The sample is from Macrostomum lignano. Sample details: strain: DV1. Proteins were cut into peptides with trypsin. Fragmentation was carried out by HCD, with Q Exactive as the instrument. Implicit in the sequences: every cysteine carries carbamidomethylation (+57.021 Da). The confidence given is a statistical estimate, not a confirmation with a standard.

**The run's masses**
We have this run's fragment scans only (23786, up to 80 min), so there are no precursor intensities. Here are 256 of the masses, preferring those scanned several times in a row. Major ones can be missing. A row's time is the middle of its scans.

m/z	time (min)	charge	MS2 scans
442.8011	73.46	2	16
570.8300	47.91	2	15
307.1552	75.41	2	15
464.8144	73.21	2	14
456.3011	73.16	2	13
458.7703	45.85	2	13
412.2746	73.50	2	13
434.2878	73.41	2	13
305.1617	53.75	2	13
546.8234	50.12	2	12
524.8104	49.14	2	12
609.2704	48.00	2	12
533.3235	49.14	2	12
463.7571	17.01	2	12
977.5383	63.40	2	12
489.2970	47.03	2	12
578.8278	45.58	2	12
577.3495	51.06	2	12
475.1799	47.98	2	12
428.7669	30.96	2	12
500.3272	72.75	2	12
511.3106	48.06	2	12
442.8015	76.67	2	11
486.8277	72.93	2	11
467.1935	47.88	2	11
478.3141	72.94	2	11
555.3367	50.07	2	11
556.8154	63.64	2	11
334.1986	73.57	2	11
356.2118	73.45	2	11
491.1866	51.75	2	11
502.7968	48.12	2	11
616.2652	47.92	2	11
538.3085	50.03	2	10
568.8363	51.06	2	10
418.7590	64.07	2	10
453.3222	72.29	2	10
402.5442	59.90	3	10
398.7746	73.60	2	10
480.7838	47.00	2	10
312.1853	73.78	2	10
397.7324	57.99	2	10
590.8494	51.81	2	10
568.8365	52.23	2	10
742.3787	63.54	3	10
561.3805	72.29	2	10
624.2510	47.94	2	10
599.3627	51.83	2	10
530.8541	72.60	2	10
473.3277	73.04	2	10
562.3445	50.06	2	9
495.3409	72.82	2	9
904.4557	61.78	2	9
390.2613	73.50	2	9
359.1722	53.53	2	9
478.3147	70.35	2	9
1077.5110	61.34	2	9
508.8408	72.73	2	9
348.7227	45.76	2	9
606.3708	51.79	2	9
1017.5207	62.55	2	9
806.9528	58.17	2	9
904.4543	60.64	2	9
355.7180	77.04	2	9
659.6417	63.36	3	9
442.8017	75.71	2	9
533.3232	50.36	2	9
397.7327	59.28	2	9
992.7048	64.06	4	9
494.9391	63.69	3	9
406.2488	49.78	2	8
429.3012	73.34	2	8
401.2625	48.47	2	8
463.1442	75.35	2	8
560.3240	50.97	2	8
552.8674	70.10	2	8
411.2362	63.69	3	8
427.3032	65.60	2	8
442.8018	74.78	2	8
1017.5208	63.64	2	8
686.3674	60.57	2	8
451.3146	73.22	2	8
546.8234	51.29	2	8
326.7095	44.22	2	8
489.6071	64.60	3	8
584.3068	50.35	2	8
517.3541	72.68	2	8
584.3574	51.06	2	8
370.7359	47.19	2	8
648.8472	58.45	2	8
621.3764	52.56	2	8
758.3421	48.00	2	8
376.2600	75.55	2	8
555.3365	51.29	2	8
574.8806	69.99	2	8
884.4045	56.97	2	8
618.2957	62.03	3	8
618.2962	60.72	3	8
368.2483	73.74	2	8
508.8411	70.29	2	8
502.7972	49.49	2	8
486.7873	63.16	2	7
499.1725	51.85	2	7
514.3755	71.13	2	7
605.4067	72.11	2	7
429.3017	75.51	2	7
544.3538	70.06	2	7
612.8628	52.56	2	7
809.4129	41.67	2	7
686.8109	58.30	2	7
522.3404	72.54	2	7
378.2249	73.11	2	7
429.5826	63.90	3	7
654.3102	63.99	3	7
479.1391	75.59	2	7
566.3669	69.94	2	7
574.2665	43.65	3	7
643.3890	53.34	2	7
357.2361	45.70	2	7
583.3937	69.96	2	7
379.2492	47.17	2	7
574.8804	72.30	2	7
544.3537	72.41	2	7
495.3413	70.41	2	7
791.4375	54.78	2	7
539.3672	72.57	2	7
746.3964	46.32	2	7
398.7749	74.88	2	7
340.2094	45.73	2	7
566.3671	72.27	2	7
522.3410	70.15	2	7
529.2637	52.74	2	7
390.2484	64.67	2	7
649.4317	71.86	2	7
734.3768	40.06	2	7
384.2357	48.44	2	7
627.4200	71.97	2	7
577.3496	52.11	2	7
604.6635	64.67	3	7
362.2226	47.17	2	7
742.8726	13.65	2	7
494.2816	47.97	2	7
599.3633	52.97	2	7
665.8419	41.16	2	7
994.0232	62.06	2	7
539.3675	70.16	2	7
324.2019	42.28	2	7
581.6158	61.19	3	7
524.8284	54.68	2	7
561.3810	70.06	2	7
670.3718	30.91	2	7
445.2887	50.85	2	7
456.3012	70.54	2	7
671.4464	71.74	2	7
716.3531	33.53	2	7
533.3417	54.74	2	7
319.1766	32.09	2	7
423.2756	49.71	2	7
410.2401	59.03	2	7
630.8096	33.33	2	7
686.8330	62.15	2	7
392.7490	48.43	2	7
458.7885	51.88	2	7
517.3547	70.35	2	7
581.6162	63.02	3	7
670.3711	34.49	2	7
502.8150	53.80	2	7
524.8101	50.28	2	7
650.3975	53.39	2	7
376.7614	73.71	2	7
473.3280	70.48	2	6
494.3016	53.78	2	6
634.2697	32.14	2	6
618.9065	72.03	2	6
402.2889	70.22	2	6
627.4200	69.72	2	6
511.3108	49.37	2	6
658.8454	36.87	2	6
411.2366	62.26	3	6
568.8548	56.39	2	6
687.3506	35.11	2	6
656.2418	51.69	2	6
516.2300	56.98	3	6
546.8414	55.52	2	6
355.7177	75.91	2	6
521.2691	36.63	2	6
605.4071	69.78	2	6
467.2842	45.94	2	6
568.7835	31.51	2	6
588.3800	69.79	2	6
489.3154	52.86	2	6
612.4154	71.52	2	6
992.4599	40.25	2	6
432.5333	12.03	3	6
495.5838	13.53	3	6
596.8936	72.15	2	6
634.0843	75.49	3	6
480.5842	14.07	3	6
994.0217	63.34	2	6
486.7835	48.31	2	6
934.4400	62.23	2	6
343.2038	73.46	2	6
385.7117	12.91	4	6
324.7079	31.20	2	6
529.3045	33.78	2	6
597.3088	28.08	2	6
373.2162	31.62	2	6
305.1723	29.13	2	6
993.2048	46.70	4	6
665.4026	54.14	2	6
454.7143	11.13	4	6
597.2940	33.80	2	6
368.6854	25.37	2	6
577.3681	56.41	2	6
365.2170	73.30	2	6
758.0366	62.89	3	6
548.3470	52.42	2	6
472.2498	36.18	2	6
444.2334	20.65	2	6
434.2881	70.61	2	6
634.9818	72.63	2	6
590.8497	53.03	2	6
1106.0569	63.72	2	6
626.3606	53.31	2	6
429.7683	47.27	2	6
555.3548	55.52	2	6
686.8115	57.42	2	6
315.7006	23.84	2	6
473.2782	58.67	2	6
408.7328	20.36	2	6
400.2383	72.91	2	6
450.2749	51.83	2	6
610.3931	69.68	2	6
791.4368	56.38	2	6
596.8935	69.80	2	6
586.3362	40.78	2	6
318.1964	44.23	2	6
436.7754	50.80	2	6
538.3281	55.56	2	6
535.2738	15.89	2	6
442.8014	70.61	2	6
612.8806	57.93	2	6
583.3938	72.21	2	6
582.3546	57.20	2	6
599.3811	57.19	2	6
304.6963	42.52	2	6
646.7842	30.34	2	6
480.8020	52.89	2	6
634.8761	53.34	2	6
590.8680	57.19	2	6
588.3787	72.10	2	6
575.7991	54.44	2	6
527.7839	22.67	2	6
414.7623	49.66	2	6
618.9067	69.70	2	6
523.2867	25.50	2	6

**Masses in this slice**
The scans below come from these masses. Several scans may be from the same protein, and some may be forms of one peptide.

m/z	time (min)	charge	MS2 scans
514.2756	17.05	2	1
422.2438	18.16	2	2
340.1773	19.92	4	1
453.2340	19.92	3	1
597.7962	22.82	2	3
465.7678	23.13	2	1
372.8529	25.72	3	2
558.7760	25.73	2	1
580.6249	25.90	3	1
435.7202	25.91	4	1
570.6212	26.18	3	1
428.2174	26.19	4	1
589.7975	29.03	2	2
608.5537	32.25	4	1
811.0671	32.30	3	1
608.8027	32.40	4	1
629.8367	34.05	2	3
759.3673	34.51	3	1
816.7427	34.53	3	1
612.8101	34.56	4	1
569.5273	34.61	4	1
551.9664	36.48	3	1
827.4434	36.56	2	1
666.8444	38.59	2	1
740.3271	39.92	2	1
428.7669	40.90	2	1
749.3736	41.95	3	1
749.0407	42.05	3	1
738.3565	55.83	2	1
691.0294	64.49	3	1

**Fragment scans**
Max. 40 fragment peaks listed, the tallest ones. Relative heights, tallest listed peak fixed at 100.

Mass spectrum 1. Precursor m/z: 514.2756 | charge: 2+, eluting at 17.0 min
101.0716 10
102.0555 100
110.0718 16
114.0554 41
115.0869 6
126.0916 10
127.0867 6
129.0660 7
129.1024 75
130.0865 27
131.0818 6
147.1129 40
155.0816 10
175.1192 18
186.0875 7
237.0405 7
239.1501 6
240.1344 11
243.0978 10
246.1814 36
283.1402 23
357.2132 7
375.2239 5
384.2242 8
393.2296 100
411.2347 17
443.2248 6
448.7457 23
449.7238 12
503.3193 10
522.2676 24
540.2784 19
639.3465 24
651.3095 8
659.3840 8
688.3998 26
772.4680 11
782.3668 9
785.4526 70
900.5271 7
Candidates:
1. (+42.01)-AEPGQKEVK	99%
Matched peaks: y1 +K 147.11 | y2 +V 246.18 | y3 +E 375.22 | y4 +K 503.32 | y6 +GQ 688.40 | y7 +P 785.45 | y7(2+) 393.23 | b1 +(+42.01)-A 114.06 | b2 +E 243.10 | b7 782.37 | y1-H2O 129.10 | y1-NH3 130.09 | y3-H2O 357.21 | y7-H2O(2+) 384.22 | y8-H2O(2+) 448.75 | PG-CO internal 127.09 | PG internal 155.08 | GQ internal 186.09 | PGQ internal 283.14 | PGQK internal 411.23 | GQKE internal 443.22 | PGQKE internal 540.28 | PGQKEV internal 639.35 | immonium Q 101.07 | immonium E 102.06

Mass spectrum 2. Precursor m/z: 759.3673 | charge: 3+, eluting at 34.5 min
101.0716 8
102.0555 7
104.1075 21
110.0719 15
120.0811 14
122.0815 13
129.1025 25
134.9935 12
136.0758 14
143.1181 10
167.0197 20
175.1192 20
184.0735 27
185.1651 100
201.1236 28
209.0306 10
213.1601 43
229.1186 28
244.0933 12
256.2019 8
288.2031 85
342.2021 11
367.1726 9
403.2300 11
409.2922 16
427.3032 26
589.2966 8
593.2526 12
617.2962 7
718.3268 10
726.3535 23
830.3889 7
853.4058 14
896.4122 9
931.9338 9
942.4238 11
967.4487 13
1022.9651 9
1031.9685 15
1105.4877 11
Candidates:
1. LVEAADQLSDKYTDHADDLR selected as M+1	99%
Matched peaks: y1 +R 175.12 | y2 +L 288.20 | y3 +D 403.23 | y5 +AD 589.30 | y6 +H 726.35 | y8 +TD 942.42 | y9 +Y 1105.49 | y10(2+) +K 617.30 | y12(2+) +SD 718.33 | y15(2+) +DQL 896.41 | y16(2+) +A 931.93 | y17(2+) +A 967.45 | y18(2+) +E 1031.97 | b2 +LV 213.16 | b3 +E 342.20 | y14-NH3(2+) 830.39 | y18-H2O(2+) 1022.97 | a2 185.17 | LS internal 201.12 | VE internal 229.12 | DQ internal 244.09 | immonium Q 101.07 | immonium E 102.06 | immonium H 110.07 | immonium Y 136.08

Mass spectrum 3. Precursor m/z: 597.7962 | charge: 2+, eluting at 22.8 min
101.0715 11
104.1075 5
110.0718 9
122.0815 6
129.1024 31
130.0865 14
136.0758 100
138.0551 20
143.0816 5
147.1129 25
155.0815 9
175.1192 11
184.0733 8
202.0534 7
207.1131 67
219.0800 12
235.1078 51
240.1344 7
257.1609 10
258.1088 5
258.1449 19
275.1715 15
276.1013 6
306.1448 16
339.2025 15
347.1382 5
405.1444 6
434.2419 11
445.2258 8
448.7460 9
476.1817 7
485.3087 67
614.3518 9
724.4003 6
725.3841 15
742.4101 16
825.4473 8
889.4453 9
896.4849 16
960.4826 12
Candidates:
1. YAAM(+15.99)QEPLQK	99%
Matched peaks: y1 +K 147.11 | y2 +Q 275.17 | y4 +PL 485.31 | y5 +E 614.35 | y6 +Q 742.41 | y7 +M(+15.99) 889.45 | y7(2+) 445.23 | y8 +A 960.48 | b2 +YA 235.11 | b3 +A 306.14 | y1-H2O 129.10 | y1-NH3 130.09 | y2-H2O 257.16 | y2-NH3 258.14 | y6-H2O 724.40 | y6-NH3 725.38 | y7-CH4SO 825.45 | y8-CH4SO 896.48 | a2 207.11 | AA internal 143.08 | AM(+15.99) internal 219.08 | QE internal 258.11 | M(+15.99)Q internal 276.10 | PLQ internal 339.20 | AM(+15.99)Q internal 347.14 | M(+15.99)QE internal 405.14 | AM(+15.99)QE internal 476.18 | immonium Q 101.07 | immonium Y 136.08

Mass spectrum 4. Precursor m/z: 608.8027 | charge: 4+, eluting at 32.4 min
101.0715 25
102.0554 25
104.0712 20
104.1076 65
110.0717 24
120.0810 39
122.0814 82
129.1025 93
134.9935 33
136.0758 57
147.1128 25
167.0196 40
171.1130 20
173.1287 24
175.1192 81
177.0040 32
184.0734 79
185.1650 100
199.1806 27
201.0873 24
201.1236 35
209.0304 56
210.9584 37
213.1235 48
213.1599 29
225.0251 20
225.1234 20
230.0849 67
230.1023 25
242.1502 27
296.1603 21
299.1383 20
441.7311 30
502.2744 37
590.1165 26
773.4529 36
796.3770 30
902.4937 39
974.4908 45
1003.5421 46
Candidates:
1. LVEAADQLSDKYTDHADDLRR selected as M+1	60%
2. anything else	40%
Matched peaks: y1 +R 175.12 | y7(2+) 441.73 | y13(2+) 796.38 | b2 +LV 213.16 | a2 185.17 | immonium Q 101.07 | immonium E 102.06 | immonium H 110.07 | immonium Y 136.08

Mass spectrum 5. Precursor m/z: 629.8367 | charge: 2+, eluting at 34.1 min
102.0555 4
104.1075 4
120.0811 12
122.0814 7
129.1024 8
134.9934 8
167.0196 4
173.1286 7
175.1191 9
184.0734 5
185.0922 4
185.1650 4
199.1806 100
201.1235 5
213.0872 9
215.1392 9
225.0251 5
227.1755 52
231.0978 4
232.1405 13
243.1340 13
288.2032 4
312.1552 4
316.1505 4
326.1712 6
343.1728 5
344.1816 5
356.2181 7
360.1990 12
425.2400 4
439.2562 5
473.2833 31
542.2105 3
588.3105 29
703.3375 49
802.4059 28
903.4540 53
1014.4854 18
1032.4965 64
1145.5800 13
Candidates:
1. ILETVDDIQGR	99%
Matched peaks: y1 +R 175.12 | y2 +G 232.14 | y3 +Q 360.20 | y4 +I 473.28 | y5 +D 588.31 | y6 +D 703.34 | y7 +V 802.41 | y8 +T 903.45 | y9 +E 1032.50 | y10 +L 1145.58 | b2 +IL 227.18 | b3 +E 356.22 | y3-NH3 343.17 | y9-H2O 1014.49 | b4-H2O 439.26 | a2 199.18 | TV-CO internal 173.13 | TV internal 201.12 | ET-H2O internal 213.09 | LE-CO internal 215.14 | ET internal 231.10 | LE internal 243.13 | TVD internal 316.15 | LET-H2O internal 326.17 | LET internal 344.18 | immonium E 102.06

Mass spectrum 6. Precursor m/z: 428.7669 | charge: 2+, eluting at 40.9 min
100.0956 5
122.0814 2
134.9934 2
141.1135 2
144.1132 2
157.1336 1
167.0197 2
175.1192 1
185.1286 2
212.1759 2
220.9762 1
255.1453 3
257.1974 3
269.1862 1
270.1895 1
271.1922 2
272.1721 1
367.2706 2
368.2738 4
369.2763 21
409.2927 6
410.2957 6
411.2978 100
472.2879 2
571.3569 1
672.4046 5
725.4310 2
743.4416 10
Candidates: unknown

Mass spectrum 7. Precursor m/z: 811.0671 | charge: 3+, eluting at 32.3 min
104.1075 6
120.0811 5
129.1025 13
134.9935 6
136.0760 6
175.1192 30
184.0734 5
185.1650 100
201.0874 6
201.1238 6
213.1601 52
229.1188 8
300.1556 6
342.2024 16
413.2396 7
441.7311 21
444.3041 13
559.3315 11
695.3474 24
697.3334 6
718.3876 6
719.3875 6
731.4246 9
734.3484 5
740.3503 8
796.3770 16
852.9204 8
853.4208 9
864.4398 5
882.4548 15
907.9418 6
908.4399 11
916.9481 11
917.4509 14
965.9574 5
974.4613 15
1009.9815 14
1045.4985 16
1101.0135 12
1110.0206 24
Candidates:
1. LVEAADQLSDKYTDHADDLRR	99%
Matched peaks: y1 +R 175.12 | y3 +LR 444.30 | y4 +D 559.33 | y7 +HAD 882.45 | y7(2+) 441.73 | y11(2+) 695.35 | y13(2+) +SD 796.38 | y14(2+) +L 852.92 | y15(2+) +Q 916.95 | y16(2+) +D 974.46 | y17(2+) +A 1009.98 | y18(2+) +A 1045.50 | y18(3+) 697.33 | y19(2+) +E 1110.02 | y19(3+) 740.35 | b2 +LV 213.16 | b3 +E 342.20 | b4 +A 413.24 | y7-H2O 864.44 | y15-H2O(2+) 907.94 | y15-NH3(2+) 908.44 | y16-NH3(2+) 965.96 | y19-H2O(2+) 1101.01 | a2 185.17 | EA internal 201.09 | LS internal 201.12 | VE internal 229.12 | VEA internal 300.16 | immonium Y 136.08 | y14(2+) 13C 853.42 | y15(2+) 13C 917.45

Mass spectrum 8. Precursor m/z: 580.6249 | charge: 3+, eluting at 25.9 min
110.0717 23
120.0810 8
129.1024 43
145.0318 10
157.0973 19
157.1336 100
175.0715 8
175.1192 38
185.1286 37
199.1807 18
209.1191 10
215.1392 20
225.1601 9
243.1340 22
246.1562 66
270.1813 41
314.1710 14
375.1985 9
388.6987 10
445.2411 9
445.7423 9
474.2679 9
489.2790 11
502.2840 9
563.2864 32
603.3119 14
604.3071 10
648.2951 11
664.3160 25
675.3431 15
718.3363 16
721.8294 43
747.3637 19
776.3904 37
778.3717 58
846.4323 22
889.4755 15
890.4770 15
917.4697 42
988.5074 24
Candidates:
1. ALLDSDHAAKDEVAER	99%
Matched peaks: y1 +R 175.12 | y3 +AE 375.20 | y4 +V 474.27 | y5 +E 603.31 | y6 +D 718.34 | y7 +K 846.43 | y8 +A 917.47 | y9 +A 988.51 | y10(2+) +H 563.29 | y12(2+) +SD 664.32 | y13(2+) +D 721.83 | y14(2+) +L 778.37 | b2 +AL 185.13 | a2 157.13 | immonium H 110.07
Likely also present: GVLLTADKDAR/2 at m/z 579.83, with b2 157.10 | y2 246.16 | b3 270.18 | y4 489.28 | y5 604.31 | y6 675.34 | y7 776.39 | y8 889.48

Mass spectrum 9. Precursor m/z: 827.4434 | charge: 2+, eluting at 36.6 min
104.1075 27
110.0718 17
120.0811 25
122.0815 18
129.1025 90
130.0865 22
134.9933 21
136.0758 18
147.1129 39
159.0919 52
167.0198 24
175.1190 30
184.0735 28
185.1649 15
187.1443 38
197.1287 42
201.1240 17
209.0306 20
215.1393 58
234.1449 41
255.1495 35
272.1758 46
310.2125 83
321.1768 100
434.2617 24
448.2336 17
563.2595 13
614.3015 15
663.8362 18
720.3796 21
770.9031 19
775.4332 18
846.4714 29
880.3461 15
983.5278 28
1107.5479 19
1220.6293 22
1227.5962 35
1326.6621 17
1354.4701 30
Candidates:
1. ITLVDEHANNLISSK	99%
Matched peaks: y1 +K 147.11 | y2 +S 234.14 | y3 +S 321.18 | y4 +I 434.26 | y7 +NNL 775.43 | y8 +A 846.47 | y9 +H 983.53 | y11 +DE 1227.60 | y11(2+) 614.30 | y12 +V 1326.66 | y12(2+) 663.84 | y13(2+) +L 720.38 | y14(2+) +T 770.90 | b2 +IT 215.14 | b10 1107.55 | b11 +L 1220.63 | y1-H2O 129.10 | y1-NH3 130.09 | b2-H2O 197.13 | b3-H2O 310.21 | a2 187.14 | IS internal 201.12 | immonium H 110.07

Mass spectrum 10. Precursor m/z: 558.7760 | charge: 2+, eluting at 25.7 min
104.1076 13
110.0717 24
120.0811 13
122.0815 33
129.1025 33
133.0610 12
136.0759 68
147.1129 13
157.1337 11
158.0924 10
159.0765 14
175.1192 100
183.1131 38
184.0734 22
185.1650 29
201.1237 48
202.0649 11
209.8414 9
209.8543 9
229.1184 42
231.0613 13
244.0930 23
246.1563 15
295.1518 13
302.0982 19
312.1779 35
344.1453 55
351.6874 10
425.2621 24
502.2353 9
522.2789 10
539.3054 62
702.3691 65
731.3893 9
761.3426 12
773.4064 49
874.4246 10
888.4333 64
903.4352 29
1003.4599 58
Candidates:
1. LDDAYNLHR	99%
Matched peaks: y1 +R 175.12 | y2 +H 312.18 | y3 +L 425.26 | y4 +N 539.31 | y5 +Y 702.37 | y5(2+) 351.69 | y6 +A 773.41 | y7 +D 888.43 | y8 +D 1003.46 | y8(2+) 502.24 | b2 +LD 229.12 | b3 +D 344.15 | y1-NH3 158.09 | y2-NH3 295.15 | y4-NH3 522.28 | a2 201.12 | DD internal 231.06 | DDA internal 302.10 | immonium H 110.07 | immonium Y 136.08

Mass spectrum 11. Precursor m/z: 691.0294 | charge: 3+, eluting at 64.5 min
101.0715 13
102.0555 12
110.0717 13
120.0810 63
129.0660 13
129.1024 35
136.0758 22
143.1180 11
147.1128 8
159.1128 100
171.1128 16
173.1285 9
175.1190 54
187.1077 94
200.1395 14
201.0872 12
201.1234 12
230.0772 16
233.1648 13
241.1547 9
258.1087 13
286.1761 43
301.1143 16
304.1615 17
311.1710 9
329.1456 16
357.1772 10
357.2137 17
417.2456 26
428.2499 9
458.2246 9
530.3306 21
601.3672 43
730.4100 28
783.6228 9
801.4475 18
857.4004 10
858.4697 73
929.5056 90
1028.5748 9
Candidates:
1. SVVAADSLANDVAGAEALLER	99%
Matched peaks: y1 +R 175.12 | y2 +E 304.16 | y3 +L 417.25 | y4 +L 530.33 | y5 +A 601.37 | y6 +E 730.41 | y7 +A 801.45 | y8 +G 858.47 | y9 +A 929.51 | y10 +V 1028.57 | b2 +SV 187.11 | b3 +V 286.18 | b4 +A 357.21 | b5 +A 428.25 | a2 159.11 | AG-CO internal 101.07 | AG internal 129.07 | VA-CO internal 143.12 | VA internal 171.11 | SL-CO internal 173.13 | AE internal 201.09 | SL internal 201.12 | ND internal 230.08 | AAD internal 258.11 | AND internal 301.11 | NDV internal 329.15 | VAAD internal 357.18 | immonium E 102.06

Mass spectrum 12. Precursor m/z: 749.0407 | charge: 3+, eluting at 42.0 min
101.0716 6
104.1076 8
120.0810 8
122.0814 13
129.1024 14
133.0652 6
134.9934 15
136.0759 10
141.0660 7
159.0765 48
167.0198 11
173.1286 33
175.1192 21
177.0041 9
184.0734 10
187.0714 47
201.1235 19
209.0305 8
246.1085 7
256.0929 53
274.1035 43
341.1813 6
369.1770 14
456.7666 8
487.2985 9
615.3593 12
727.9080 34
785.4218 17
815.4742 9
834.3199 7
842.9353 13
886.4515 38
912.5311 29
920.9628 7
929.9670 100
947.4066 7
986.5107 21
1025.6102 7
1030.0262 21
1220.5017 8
Candidates:
1. DASLSSDDTGRDLPSIQALQR	99%
Matched peaks: y1 +R 175.12 | y4 +ALQ 487.30 | y5 +Q 615.36 | y7 +SI 815.47 | y8 +P 912.53 | y8(2+) 456.77 | y9 +L 1025.61 | y13(2+) 727.91 | y14(2+) +D 785.42 | y15(2+) +D 842.94 | y16(2+) +S 886.45 | y17(2+) +S 929.97 | y18(2+) +L 986.51 | y19(2+) +S 1030.03 | b2 +DA 187.07 | b3 +S 274.10 | b12 1220.50 | y17-H2O(2+) 920.96 | b3-H2O 256.09 | b4-H2O 369.18 | a2 159.08 | a3 246.11 | SL-CO internal 173.13 | SL internal 201.12 | immonium Q 101.07

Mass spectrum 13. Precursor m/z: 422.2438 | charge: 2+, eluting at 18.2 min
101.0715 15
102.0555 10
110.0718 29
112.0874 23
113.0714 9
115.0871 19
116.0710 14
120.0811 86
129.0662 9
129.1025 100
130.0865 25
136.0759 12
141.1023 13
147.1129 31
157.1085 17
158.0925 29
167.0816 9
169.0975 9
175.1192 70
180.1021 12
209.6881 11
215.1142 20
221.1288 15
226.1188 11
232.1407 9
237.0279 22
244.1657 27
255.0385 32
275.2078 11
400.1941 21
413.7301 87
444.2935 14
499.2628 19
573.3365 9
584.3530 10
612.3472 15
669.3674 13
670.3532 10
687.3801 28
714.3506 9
Candidates:
1. RNEVLGR	99%
Matched peaks: y1 +R 175.12 | y2 +G 232.14 | y4 +VL 444.29 | y5 +E 573.34 | y6 +N 687.38 | b3 +RNE 400.19 | b4 +V 499.26 | b5 +L 612.35 | b6 +G 669.37 | y1-H2O 157.11 | y1-NH3 158.09 | y2-NH3 215.11 | y6-NH3 670.35 | a5 584.35 | precursor-NH3(2+) 413.73 | immonium E 102.06 | immonium R-NH3 112.09

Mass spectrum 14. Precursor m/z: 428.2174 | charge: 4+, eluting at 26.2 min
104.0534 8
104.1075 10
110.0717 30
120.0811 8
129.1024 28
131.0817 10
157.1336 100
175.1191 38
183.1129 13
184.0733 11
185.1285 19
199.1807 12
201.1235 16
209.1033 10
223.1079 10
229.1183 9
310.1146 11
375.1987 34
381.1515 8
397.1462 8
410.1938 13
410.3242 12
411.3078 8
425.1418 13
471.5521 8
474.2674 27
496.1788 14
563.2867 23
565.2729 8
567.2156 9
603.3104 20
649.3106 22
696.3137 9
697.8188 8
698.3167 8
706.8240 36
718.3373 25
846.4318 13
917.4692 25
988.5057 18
Candidates:
1. ALLDGDHAAKDEVAER	99%
Matched peaks: y1 +R 175.12 | y3 +AE 375.20 | y4 +V 474.27 | y5 +E 603.31 | y6 +D 718.34 | y7 +K 846.43 | y8 +A 917.47 | y9 +A 988.51 | y10(2+) +H 563.29 | y12(2+) +GD 649.31 | y13(2+) +D 706.82 | y13(3+) 471.55 | b2 +AL 185.13 | y13-H2O(2+) 697.82 | y13-NH3(2+) 698.32 | a2 157.13 | LD-CO internal 201.12 | HA internal 209.10 | LD internal 229.12 | GDH internal 310.11 | GDHA internal 381.15 | DGDH internal 425.14 | immonium H 110.07

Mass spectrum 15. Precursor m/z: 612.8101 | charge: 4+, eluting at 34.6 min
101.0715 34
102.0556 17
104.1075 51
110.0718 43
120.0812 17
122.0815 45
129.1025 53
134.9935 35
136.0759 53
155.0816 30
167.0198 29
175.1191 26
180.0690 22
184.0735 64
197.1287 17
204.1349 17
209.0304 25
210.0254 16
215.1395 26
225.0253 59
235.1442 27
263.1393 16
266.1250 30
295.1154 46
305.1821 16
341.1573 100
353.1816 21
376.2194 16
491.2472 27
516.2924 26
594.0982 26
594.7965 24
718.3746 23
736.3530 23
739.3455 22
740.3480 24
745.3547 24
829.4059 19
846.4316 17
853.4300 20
Candidates:
1. HQAIEAEVTAHSNTLQNLDATGK	90%
Matched peaks: y2 +GK 204.13 | y3 +T 305.18 | y4 +A 376.22 | y5 +D 491.25 | y7 +NL 718.37 | y8 +Q 846.43 | b2 +HQ 266.13 | b14(2+) 745.35 | y1-H2O 129.10 | y8-NH3 829.41 | b14-H2O(2+) 736.35 | immonium Q 101.07 | immonium E 102.06 | immonium H 110.07

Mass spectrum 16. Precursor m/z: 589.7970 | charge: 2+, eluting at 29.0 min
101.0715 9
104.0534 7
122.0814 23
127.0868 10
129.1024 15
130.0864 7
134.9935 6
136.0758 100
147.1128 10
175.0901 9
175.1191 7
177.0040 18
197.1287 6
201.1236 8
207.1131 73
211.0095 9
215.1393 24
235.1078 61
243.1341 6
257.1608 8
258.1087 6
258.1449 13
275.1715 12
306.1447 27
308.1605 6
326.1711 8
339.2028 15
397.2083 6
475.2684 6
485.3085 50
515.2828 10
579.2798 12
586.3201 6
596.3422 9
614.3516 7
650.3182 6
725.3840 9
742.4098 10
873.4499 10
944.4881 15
Relative to scan 3, this peptide measures about 16.00 Da lighter. Shared peaks include that scan's b2, b3, y1, y2, y4, y5 and y6. Moved by the same mass: that scan's y7 to 873.45, y8 to 944.49.
Candidates:
1. YAAMQEPLQK	99%
Matched peaks: y1 +K 147.11 | y2 +Q 275.17 | y4 +PL 485.31 | y5 +E 614.35 | y6 +Q 742.41 | y7 +M 873.45 | y8 +A 944.49 | b2 +YA 235.11 | b3 +A 306.14 | y1-H2O 129.10 | y1-NH3 130.09 | y2-H2O 257.16 | y2-NH3 258.14 | y5-H2O 596.34 | y6-NH3 725.38 | a2 207.11 | QE internal 258.11 | PLQ internal 339.20 | immonium Q 101.07 | immonium M 104.05 | immonium Y 136.08

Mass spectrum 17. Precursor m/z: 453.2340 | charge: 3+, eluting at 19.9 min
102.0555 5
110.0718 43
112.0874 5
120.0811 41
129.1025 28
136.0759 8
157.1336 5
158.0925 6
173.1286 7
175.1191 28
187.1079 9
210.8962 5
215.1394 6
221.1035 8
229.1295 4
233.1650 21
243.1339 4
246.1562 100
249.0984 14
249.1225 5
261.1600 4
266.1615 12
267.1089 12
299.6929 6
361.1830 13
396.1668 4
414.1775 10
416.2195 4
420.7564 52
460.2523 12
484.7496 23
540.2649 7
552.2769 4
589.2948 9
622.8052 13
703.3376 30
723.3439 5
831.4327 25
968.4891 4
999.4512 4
Candidates:
1. IFEHKNEVDAR	99%
Matched peaks: y1 +R 175.12 | y2 +A 246.16 | y3 +D 361.18 | y4 +V 460.25 | y5 +E 589.29 | y6 +N 703.34 | y7 +K 831.43 | y7(2+) 416.22 | y8 +H 968.49 | y8(2+) 484.75 | y10(2+) +FE 622.81 | b2 +IF 261.16 | y1-NH3 158.09 | y2-NH3 229.13 | y9-H2O(2+) 540.26 | a2 233.17 | EH-H2O internal 249.10 | HK internal 266.16 | EH internal 267.11 | FEH-H2O internal 396.17 | FEH internal 414.18 | immonium E 102.06 | immonium H 110.07 | immonium R-NH3 112.09 | immonium F 120.08

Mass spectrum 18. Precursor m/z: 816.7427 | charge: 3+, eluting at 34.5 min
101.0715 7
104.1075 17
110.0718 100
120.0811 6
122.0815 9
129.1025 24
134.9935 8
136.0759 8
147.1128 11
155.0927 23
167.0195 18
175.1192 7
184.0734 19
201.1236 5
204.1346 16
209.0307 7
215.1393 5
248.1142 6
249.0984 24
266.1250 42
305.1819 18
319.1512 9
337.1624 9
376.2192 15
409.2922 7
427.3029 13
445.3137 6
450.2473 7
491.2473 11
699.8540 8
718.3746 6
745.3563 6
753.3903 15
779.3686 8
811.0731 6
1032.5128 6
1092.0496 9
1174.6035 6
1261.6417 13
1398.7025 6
Same neutral mass as scan 15, at another charge and at about the same time. Shared peaks include that scan's b2, b14(2+), y2, y3, y4, y5 and y7.
Candidates:
1. HQAIEAEVTAHSNTLQNLDATGK	99%
Matched peaks: y1 +K 147.11 | y2 +G 204.13 | y3 +T 305.18 | y4 +A 376.22 | y5 +D 491.25 | y7 +NL 718.37 | y11 1174.60 | y12 +S 1261.64 | y13 +H 1398.70 | y13(2+) 699.85 | y21(2+) 1092.05 | b2 +HQ 266.13 | b3 +A 337.16 | b4 +I 450.25 | b7 +EAE 779.37 | b14(2+) 745.36 | y1-H2O 129.10 | b2-H2O 248.11 | b2-NH3 249.10 | b3-H2O 319.15 | b10-H2O 1032.51 | precursor-NH3(3+) 811.07 | VT internal 201.12 | TL internal 215.14 | immonium Q 101.07 | immonium H 110.07

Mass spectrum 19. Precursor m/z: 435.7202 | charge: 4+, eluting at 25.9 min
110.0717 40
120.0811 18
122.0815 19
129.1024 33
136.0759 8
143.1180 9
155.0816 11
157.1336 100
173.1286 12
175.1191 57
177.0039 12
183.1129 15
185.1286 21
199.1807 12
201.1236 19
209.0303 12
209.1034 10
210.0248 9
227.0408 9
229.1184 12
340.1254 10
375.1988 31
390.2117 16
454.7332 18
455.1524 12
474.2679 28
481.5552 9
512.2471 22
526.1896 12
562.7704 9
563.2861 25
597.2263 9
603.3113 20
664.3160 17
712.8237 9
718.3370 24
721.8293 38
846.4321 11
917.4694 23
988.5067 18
Same neutral mass as scan 8, in a different charge state and at about the same time. The peaks in common include scan 8's y5, y6, y7, y8, y9, y10(2+), y12(2+) and y13(2+).
Candidates:
1. ALLDSDHAAKDEVAER	99%
Matched peaks: y1 +R 175.12 | y3 +AE 375.20 | y4 +V 474.27 | y5 +E 603.31 | y6 +D 718.34 | y7 +K 846.43 | y8 +A 917.47 | y9 +A 988.51 | y10(2+) +H 563.29 | y12(2+) +SD 664.32 | y13(2+) +D 721.83 | y13(3+) 481.56 | b2 +AL 185.13 | y13-H2O(2+) 712.82 | a2 157.13 | LD-CO internal 201.12 | HA internal 209.10 | LD internal 229.12 | SDH internal 340.13 | DSDH internal 455.15 | immonium H 110.07

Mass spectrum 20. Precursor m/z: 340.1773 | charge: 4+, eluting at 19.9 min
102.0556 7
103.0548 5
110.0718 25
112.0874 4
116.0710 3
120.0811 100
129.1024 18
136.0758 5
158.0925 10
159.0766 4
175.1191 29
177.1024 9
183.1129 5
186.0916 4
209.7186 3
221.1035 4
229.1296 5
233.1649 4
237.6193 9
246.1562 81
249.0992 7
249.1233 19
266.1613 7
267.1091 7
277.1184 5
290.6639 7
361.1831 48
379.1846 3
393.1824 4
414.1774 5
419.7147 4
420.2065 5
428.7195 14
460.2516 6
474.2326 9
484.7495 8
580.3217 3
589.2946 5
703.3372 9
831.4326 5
Same neutral mass as scan 17, at another charge and at about the same time. The peaks in common include scan 17's y1, y2, y3, y4, y5, y6, y7 and y8(2+).
Candidates:
1. IFEHKNEVDAR	99%
Matched peaks: y1 +R 175.12 | y2 +A 246.16 | y3 +D 361.18 | y4 +V 460.25 | y5 +E 589.29 | y6 +N 703.34 | y7 +K 831.43 | y8(2+) +H 484.75 | y1-NH3 158.09 | y2-NH3 229.13 | a2 233.16 | EH-H2O internal 249.10 | FE-CO internal 249.12 | HK internal 266.16 | EH internal 267.11 | FE internal 277.12 | FEH internal 414.18 | immonium E 102.06 | immonium H 110.07 | immonium R-NH3 112.09 | immonium F 120.08

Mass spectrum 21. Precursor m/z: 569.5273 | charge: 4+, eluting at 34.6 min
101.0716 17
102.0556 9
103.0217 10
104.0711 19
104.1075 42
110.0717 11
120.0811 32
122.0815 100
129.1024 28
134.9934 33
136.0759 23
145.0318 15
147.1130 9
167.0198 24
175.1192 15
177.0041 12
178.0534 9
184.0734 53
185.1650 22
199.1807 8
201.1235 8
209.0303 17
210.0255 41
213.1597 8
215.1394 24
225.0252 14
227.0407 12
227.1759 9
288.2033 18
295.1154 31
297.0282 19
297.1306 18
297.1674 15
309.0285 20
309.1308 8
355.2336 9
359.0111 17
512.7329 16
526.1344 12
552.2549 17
Against scan 7, this peptide measures about 156.10 Da lighter. The peaks in common include that scan's b2 and y1. Shifted by that mass: that scan's y3 to 288.20 (y2 here).
Candidates:
1. LVEAADQLSDKYTDHADDLR	60%
2. anything else	40%
Matched peaks: y1 +R 175.12 | y2 +L 288.20 | b2 +LV 213.16 | a2 185.17 | immonium Q 101.07 | immonium E 102.06 | immonium H 110.07 | immonium Y 136.08

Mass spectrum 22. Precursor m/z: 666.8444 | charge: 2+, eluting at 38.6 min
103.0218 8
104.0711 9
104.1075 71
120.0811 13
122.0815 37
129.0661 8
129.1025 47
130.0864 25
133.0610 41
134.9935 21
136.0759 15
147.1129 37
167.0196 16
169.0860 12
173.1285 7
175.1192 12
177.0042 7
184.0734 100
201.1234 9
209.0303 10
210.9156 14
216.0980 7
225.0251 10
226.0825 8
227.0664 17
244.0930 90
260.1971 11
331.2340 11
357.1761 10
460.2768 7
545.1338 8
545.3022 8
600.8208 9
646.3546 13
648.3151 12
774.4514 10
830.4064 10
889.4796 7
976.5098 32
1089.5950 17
Candidates:
1. DQLSDKWEALK	99%
Matched peaks: y1 +K 147.11 | y2 +L 260.20 | y3 +A 331.23 | y4 +E 460.28 | y5 +W 646.35 | y6 +K 774.45 | y7 +D 889.48 | y8 +S 976.51 | y9 +L 1089.60 | y9(2+) 545.30 | b2 +DQ 244.09 | b3 +L 357.18 | y1-H2O 129.10 | y1-NH3 130.09 | y10-NH3(2+) 600.82 | b2-H2O 226.08 | b2-NH3 227.07 | a2 216.10

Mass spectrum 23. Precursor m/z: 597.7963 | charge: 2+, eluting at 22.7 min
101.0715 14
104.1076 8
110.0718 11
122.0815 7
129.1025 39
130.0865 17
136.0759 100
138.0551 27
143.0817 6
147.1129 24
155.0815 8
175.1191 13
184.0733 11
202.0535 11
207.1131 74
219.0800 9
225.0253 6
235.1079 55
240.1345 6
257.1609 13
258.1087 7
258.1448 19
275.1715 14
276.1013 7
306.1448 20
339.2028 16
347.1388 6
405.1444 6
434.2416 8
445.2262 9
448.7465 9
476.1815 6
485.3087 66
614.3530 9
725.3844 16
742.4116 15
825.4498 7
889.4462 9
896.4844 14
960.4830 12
Same precursor as scan 3 and at about the same time. The peaks in common include scan 3's y1, y2, y4, y5, y6, y7, y7(2+) and y8.
Candidates:
1. YAAM(+15.99)QEPLQK	99%
Matched peaks: y1 +K 147.11 | y2 +Q 275.17 | y4 +PL 485.31 | y5 +E 614.35 | y6 +Q 742.41 | y7 +M(+15.99) 889.45 | y7(2+) 445.23 | y8 +A 960.48 | b2 +YA 235.11 | b3 +A 306.14 | y1-H2O 129.10 | y1-NH3 130.09 | y2-H2O 257.16 | y2-NH3 258.14 | y6-NH3 725.38 | y7-CH4SO 825.45 | y8-CH4SO 896.48 | a2 207.11 | AA internal 143.08 | AM(+15.99) internal 219.08 | QE internal 258.11 | M(+15.99)Q internal 276.10 | PLQ internal 339.20 | AM(+15.99)Q internal 347.14 | M(+15.99)QE internal 405.14 | AM(+15.99)QE internal 476.18 | immonium Q 101.07 | immonium Y 136.08

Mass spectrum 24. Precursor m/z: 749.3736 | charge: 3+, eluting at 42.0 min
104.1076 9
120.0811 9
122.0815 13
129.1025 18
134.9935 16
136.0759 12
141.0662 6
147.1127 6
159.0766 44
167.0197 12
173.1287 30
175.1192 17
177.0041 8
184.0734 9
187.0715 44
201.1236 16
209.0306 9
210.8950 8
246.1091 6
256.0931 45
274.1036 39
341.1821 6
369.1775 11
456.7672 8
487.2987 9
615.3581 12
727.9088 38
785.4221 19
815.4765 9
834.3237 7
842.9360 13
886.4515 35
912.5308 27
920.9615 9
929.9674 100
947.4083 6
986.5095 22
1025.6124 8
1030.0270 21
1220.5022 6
Candidates:
1. DASLSSDDTGRDLPSIQALQR selected as M+1	99%
Matched peaks: y1 +R 175.12 | y4 +ALQ 487.30 | y5 +Q 615.36 | y7 +SI 815.48 | y8 +P 912.53 | y8(2+) 456.77 | y9 +L 1025.61 | y13(2+) 727.91 | y14(2+) +D 785.42 | y15(2+) +D 842.94 | y16(2+) +S 886.45 | y17(2+) +S 929.97 | y18(2+) +L 986.51 | y19(2+) +S 1030.03 | b2 +DA 187.07 | b3 +S 274.10 | b12 1220.50 | y17-H2O(2+) 920.96 | b3-H2O 256.09 | b4-H2O 369.18 | a2 159.08 | a3 246.11 | SL-CO internal 173.13 | SL internal 201.12

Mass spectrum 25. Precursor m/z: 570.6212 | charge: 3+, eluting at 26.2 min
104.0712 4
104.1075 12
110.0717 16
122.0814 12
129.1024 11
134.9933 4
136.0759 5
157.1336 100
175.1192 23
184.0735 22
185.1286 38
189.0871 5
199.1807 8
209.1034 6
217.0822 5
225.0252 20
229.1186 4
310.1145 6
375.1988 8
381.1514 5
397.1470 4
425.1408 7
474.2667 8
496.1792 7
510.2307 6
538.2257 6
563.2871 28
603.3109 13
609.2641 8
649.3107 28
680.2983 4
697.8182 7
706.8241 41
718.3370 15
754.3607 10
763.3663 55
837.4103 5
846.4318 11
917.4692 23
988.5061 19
The same neutral mass as scan 14, in a different charge state and at about the same time. Shared peaks include that scan's y5, y6, y7, y8, y9, y10(2+), y12(2+) and y13(2+).
Candidates:
1. ALLDGDHAAKDEVAER	99%
Matched peaks: y1 +R 175.12 | y3 +AE 375.20 | y4 +V 474.27 | y5 +E 603.31 | y6 +D 718.34 | y7 +K 846.43 | y8 +A 917.47 | y9 +A 988.51 | y10(2+) +H 563.29 | y12(2+) +GD 649.31 | y13(2+) +D 706.82 | y14(2+) +L 763.37 | b2 +AL 185.13 | y13-H2O(2+) 697.82 | y14-H2O(2+) 754.36 | a2 157.13 | HA internal 209.10 | LD internal 229.12 | GDH internal 310.11 | GDHA internal 381.15 | DGDH internal 425.14 | immonium H 110.07

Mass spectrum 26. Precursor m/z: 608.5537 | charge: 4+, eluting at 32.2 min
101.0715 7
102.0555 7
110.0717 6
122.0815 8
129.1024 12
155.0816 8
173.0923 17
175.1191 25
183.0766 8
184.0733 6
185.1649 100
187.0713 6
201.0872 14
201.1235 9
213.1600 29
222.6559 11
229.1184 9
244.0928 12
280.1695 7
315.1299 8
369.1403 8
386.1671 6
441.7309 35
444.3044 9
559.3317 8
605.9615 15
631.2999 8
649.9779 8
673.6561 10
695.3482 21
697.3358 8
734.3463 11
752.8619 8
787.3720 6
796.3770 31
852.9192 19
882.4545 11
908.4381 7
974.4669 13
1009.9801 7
The same neutral mass as scan 7, in a different charge state and at about the same time. The peaks in common include that scan's y7, y7(2+), y11(2+), y13(2+), y14(2+), y16(2+), y17(2+) and y18(3+).
Candidates:
1. LVEAADQLSDKYTDHADDLRR	99%
Matched peaks: y1 +R 175.12 | y3 +LR 444.30 | y3(2+) 222.66 | y4 +D 559.33 | y4(2+) 280.17 | y7 +HAD 882.45 | y7(2+) 441.73 | y10(2+) +YTD 631.30 | y11(2+) +K 695.35 | y12(2+) +D 752.86 | y13(2+) +S 796.38 | y14(2+) +L 852.92 | y16(2+) +DQ 974.47 | y16(3+) 649.98 | y17(2+) +A 1009.98 | y17(3+) 673.66 | y18(3+) +A 697.34 | b2 +LV 213.16 | y13-H2O(2+) 787.37 | y15-NH3(2+) 908.44 | a2 185.16 | EA-CO internal 173.09 | EA-H2O internal 183.08 | AD internal 187.07 | EA internal 201.09 | LS internal 201.12 | VE internal 229.12 | DQ internal 244.09 | ADQ internal 315.13 | AADQ internal 386.17 | immonium Q 101.07 | immonium E 102.06 | immonium H 110.07

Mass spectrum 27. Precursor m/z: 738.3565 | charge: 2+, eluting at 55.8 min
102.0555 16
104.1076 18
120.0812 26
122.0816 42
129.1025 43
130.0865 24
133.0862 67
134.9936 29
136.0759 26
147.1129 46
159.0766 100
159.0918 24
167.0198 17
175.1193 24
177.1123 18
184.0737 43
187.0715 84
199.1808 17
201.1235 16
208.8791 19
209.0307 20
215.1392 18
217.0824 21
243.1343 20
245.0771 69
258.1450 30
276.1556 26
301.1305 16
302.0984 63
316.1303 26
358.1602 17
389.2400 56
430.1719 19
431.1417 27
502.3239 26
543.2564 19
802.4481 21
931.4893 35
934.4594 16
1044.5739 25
Candidates:
1. DADELENWILEK selected as M+1	99%
Matched peaks: y1 +K 147.11 | y2 +E 276.16 | y3 +L 389.24 | y4 +I 502.32 | y6 +NW 802.45 | y7 +E 931.49 | y8 +L 1044.57 | b2 +DA 187.07 | b3 +D 302.10 | b4 +E 431.14 | y1-H2O 129.10 | y1-NH3 130.09 | y2-H2O 258.15 | a2 159.08 | EL-CO internal 215.14 | DE-CO internal 217.08 | EL internal 243.13 | DE internal 245.08 | NW internal 301.13 | DEL internal 358.16 | ENW internal 430.17 | LENW internal 543.26 | immonium E 102.06 | immonium W 159.09

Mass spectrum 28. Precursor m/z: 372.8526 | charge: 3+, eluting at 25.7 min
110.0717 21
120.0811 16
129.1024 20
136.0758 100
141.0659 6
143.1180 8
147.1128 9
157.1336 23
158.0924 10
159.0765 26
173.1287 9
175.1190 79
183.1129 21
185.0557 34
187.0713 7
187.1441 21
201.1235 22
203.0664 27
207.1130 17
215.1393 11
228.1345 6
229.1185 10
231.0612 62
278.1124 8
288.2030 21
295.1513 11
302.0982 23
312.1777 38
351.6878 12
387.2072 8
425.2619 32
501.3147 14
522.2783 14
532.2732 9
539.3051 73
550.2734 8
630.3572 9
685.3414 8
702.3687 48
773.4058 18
Same neutral mass as scan 10, at another charge and at about the same time. Recurring here: that scan's b2, y1, y2, y3, y4, y5, y5(2+) and y6.
Candidates:
1. LDDAYNLHR	99%
Matched peaks: y1 +R 175.12 | y2 +H 312.18 | y3 +L 425.26 | y4 +N 539.31 | y5 +Y 702.37 | y5(2+) 351.69 | y6 +A 773.41 | y6(2+) 387.21 | b2 +LD 229.12 | y1-NH3 158.09 | y2-NH3 295.15 | y4-NH3 522.28 | y5-NH3 685.34 | a2 201.12 | DA-CO internal 159.08 | DA internal 187.07 | DD-CO internal 203.07 | NL internal 228.13 | DD internal 231.06 | YN internal 278.11 | DDA internal 302.10 | immonium H 110.07 | immonium Y 136.08

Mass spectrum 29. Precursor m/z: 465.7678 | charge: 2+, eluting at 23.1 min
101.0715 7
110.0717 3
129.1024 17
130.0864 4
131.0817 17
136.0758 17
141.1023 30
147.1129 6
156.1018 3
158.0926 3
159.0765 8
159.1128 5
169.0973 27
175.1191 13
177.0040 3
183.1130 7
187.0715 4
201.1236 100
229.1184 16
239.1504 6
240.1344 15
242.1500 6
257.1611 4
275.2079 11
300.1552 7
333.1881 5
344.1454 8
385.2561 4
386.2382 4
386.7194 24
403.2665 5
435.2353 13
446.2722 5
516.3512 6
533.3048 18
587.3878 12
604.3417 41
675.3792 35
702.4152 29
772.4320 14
Candidates:
1. DLDALQKK	98%
Matched peaks: y1 +K 147.11 | y2 +K 275.21 | y3 +Q 403.27 | y4 +L 516.35 | y5 +A 587.39 | y6 +D 702.42 | b2 +DL 229.12 | b3 +D 344.15 | y1-H2O 129.10 | y1-NH3 130.09 | y3-H2O 385.26 | y3-NH3 386.24 | a2 201.12 | LDA internal 300.16 | immonium Q 101.07

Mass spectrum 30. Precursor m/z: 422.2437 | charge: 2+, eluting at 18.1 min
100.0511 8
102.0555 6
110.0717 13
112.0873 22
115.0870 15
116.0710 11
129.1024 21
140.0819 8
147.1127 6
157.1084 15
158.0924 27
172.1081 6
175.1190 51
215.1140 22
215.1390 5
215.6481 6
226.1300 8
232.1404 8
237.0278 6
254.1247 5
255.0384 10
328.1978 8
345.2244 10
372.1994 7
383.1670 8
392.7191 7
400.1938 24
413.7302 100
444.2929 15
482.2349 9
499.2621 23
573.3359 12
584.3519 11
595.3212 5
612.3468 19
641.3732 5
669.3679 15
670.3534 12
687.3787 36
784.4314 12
Same precursor as scan 13 and at about the same time. Shared peaks include scan 13's b4, b5, b6, y1, y2, y4, y5 and y6.
Candidates:
1. RNEVLGR	99%
Matched peaks: y1 +R 175.12 | y2 +G 232.14 | y3 +L 345.22 | y4 +V 444.29 | y5 +E 573.34 | y6 +N 687.38 | b3 +RNE 400.19 | b4 +V 499.26 | b5 +L 612.35 | b6 +G 669.37 | y1-H2O 157.11 | y1-NH3 158.09 | y2-NH3 215.11 | y3-NH3 328.20 | y6-NH3 670.35 | b2-NH3 254.12 | b3-NH3 383.17 | b4-NH3 482.23 | b5-NH3 595.32 | a3 372.20 | a5 584.35 | a6 641.37 | precursor-NH3(2+) 413.73 | immonium E 102.06 | immonium R-NH3 112.09

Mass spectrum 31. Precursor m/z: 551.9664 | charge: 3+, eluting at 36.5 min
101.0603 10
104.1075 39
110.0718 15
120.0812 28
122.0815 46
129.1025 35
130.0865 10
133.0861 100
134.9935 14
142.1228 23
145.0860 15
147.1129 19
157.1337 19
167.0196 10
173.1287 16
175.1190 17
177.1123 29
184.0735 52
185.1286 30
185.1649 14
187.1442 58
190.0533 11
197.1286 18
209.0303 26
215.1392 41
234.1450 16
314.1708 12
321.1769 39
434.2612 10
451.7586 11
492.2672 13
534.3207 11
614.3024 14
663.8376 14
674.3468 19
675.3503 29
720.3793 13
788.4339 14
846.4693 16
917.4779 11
Same neutral mass as scan 9, in a different charge state and at about the same time. Shared peaks include scan 9's y1, y2, y3, y4, y8, y11(2+), y12(2+) and y13(2+).
Candidates:
1. ITLVDEHANNLISSK	99%
Matched peaks: y1 +K 147.11 | y2 +S 234.15 | y3 +S 321.18 | y4 +I 434.26 | y8 846.47 | y9(2+) +H 492.27 | y11(2+) +DE 614.30 | y12(2+) +V 663.84 | y13(2+) +L 720.38 | b2 +IT 215.14 | y1-H2O 129.10 | y1-NH3 130.09 | b2-H2O 197.13 | a2 187.14 | immonium H 110.07

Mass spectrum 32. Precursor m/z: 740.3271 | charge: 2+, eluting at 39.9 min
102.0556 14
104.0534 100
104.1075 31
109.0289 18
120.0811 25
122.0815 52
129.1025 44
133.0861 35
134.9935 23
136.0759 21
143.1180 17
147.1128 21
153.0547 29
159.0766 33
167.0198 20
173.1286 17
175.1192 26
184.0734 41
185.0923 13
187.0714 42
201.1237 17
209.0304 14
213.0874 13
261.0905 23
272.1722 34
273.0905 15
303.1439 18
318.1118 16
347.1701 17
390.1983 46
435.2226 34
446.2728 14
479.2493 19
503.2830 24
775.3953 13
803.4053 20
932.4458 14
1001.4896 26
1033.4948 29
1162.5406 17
Candidates:
1. DAMETENWINEK	99%
Matched peaks: y1 +K 147.11 | y3 +NE 390.20 | y4 +I 503.28 | y6 +NW 803.41 | y7 +E 932.45 | y8 +T 1033.49 | y9 +E 1162.54 | b2 +DA 187.07 | b3 +M 318.11 | y1-H2O 129.10 | a2 159.08 | immonium E 102.06 | immonium M 104.05

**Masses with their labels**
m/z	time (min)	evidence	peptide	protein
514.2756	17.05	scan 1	(+42.01)-AEPGQKEVK	SH3 domain-containing protein (A0A267GU25)
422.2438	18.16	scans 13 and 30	RNEVLGR	SH3 domain-containing protein (A0A267GU25)
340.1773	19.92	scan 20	IFEHKNEVDAR	SH3 domain-containing protein (A0A267GU25)
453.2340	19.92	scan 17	IFEHKNEVDAR	SH3 domain-containing protein (A0A267GU25)
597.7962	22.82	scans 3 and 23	YAAM(+15.99)QEPLQK	a variant or close relative of SH3 domain-containing protein (A0A267GU25)
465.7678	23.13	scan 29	DLDALQKK	SH3 domain-containing protein (A0A267GU25)
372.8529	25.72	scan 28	LDDAYNLHR	SH3 domain-containing protein (A0A267GU25)
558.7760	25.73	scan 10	LDDAYNLHR	SH3 domain-containing protein (A0A267GU25)
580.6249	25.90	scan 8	ALLDSDHAAKDEVAER	SH3 domain-containing protein (A0A267GU25)
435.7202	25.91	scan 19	ALLDSDHAAKDEVAER	SH3 domain-containing protein (A0A267GU25)
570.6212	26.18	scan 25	ALLDGDHAAKDEVAER	a variant or close relative of SH3 domain-containing protein (A0A267GU25)
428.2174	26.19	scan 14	ALLDGDHAAKDEVAER	a variant or close relative of SH3 domain-containing protein (A0A267GU25)
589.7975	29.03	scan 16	YAAMQEPLQK	a variant or close relative of SH3 domain-containing protein (A0A267GU25)
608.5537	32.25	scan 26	LVEAADQLSDKYTDHADDLRR	SH3 domain-containing protein (A0A267GU25)
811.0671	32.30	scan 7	LVEAADQLSDKYTDHADDLRR	SH3 domain-containing protein (A0A267GU25)
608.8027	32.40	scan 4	LVEAADQLSDKYTDHADDLRR selected as M+1 (uncertain)	SH3 domain-containing protein (A0A267GU25), if the peptide is right
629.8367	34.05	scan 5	ILETVDDIQGR	SH3 domain-containing protein (A0A267GU25)
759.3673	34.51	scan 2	LVEAADQLSDKYTDHADDLR selected as M+1	SH3 domain-containing protein (A0A267GU25)
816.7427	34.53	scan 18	HQAIEAEVTAHSNTLQNLDATGK	SH3 domain-containing protein (A0A267GU25)
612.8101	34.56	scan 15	HQAIEAEVTAHSNTLQNLDATGK	SH3 domain-containing protein (A0A267GU25)
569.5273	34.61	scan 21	LVEAADQLSDKYTDHADDLR (uncertain)	SH3 domain-containing protein (A0A267GU25), if the peptide is right
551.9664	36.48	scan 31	ITLVDEHANNLISSK	SH3 domain-containing protein (A0A267GU25)
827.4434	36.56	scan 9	ITLVDEHANNLISSK	SH3 domain-containing protein (A0A267GU25)
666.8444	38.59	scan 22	DQLSDKWEALK	SH3 domain-containing protein (A0A267GU25)
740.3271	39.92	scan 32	DAMETENWINEK	SH3 domain-containing protein (A0A267GU25)
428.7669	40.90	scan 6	unassigned	-
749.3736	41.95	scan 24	DASLSSDDTGRDLPSIQALQR selected as M+1	SH3 domain-containing protein (A0A267GU25)
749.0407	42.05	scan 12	DASLSSDDTGRDLPSIQALQR	SH3 domain-containing protein (A0A267GU25)
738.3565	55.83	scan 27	DADELENWILEK selected as M+1	SH3 domain-containing protein (A0A267GU25)
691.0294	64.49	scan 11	SVVAADSLANDVAGAEALLER	SH3 domain-containing protein (A0A267GU25)

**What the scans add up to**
- Scans 1, 2, 3, 5, 7, 8, 9, 10, 11, 12, 13, 14, 15, 16, 17, 18, 19, 20, 22, 23, 24, 25, 26, 27, 28, 29, 30, 31 and 32: 18 peptides of SH3 domain-containing protein (BOX15_Mlig018154g1, A0A267GU25) or of its close relatives. Scans 4 and 21 may belong here too.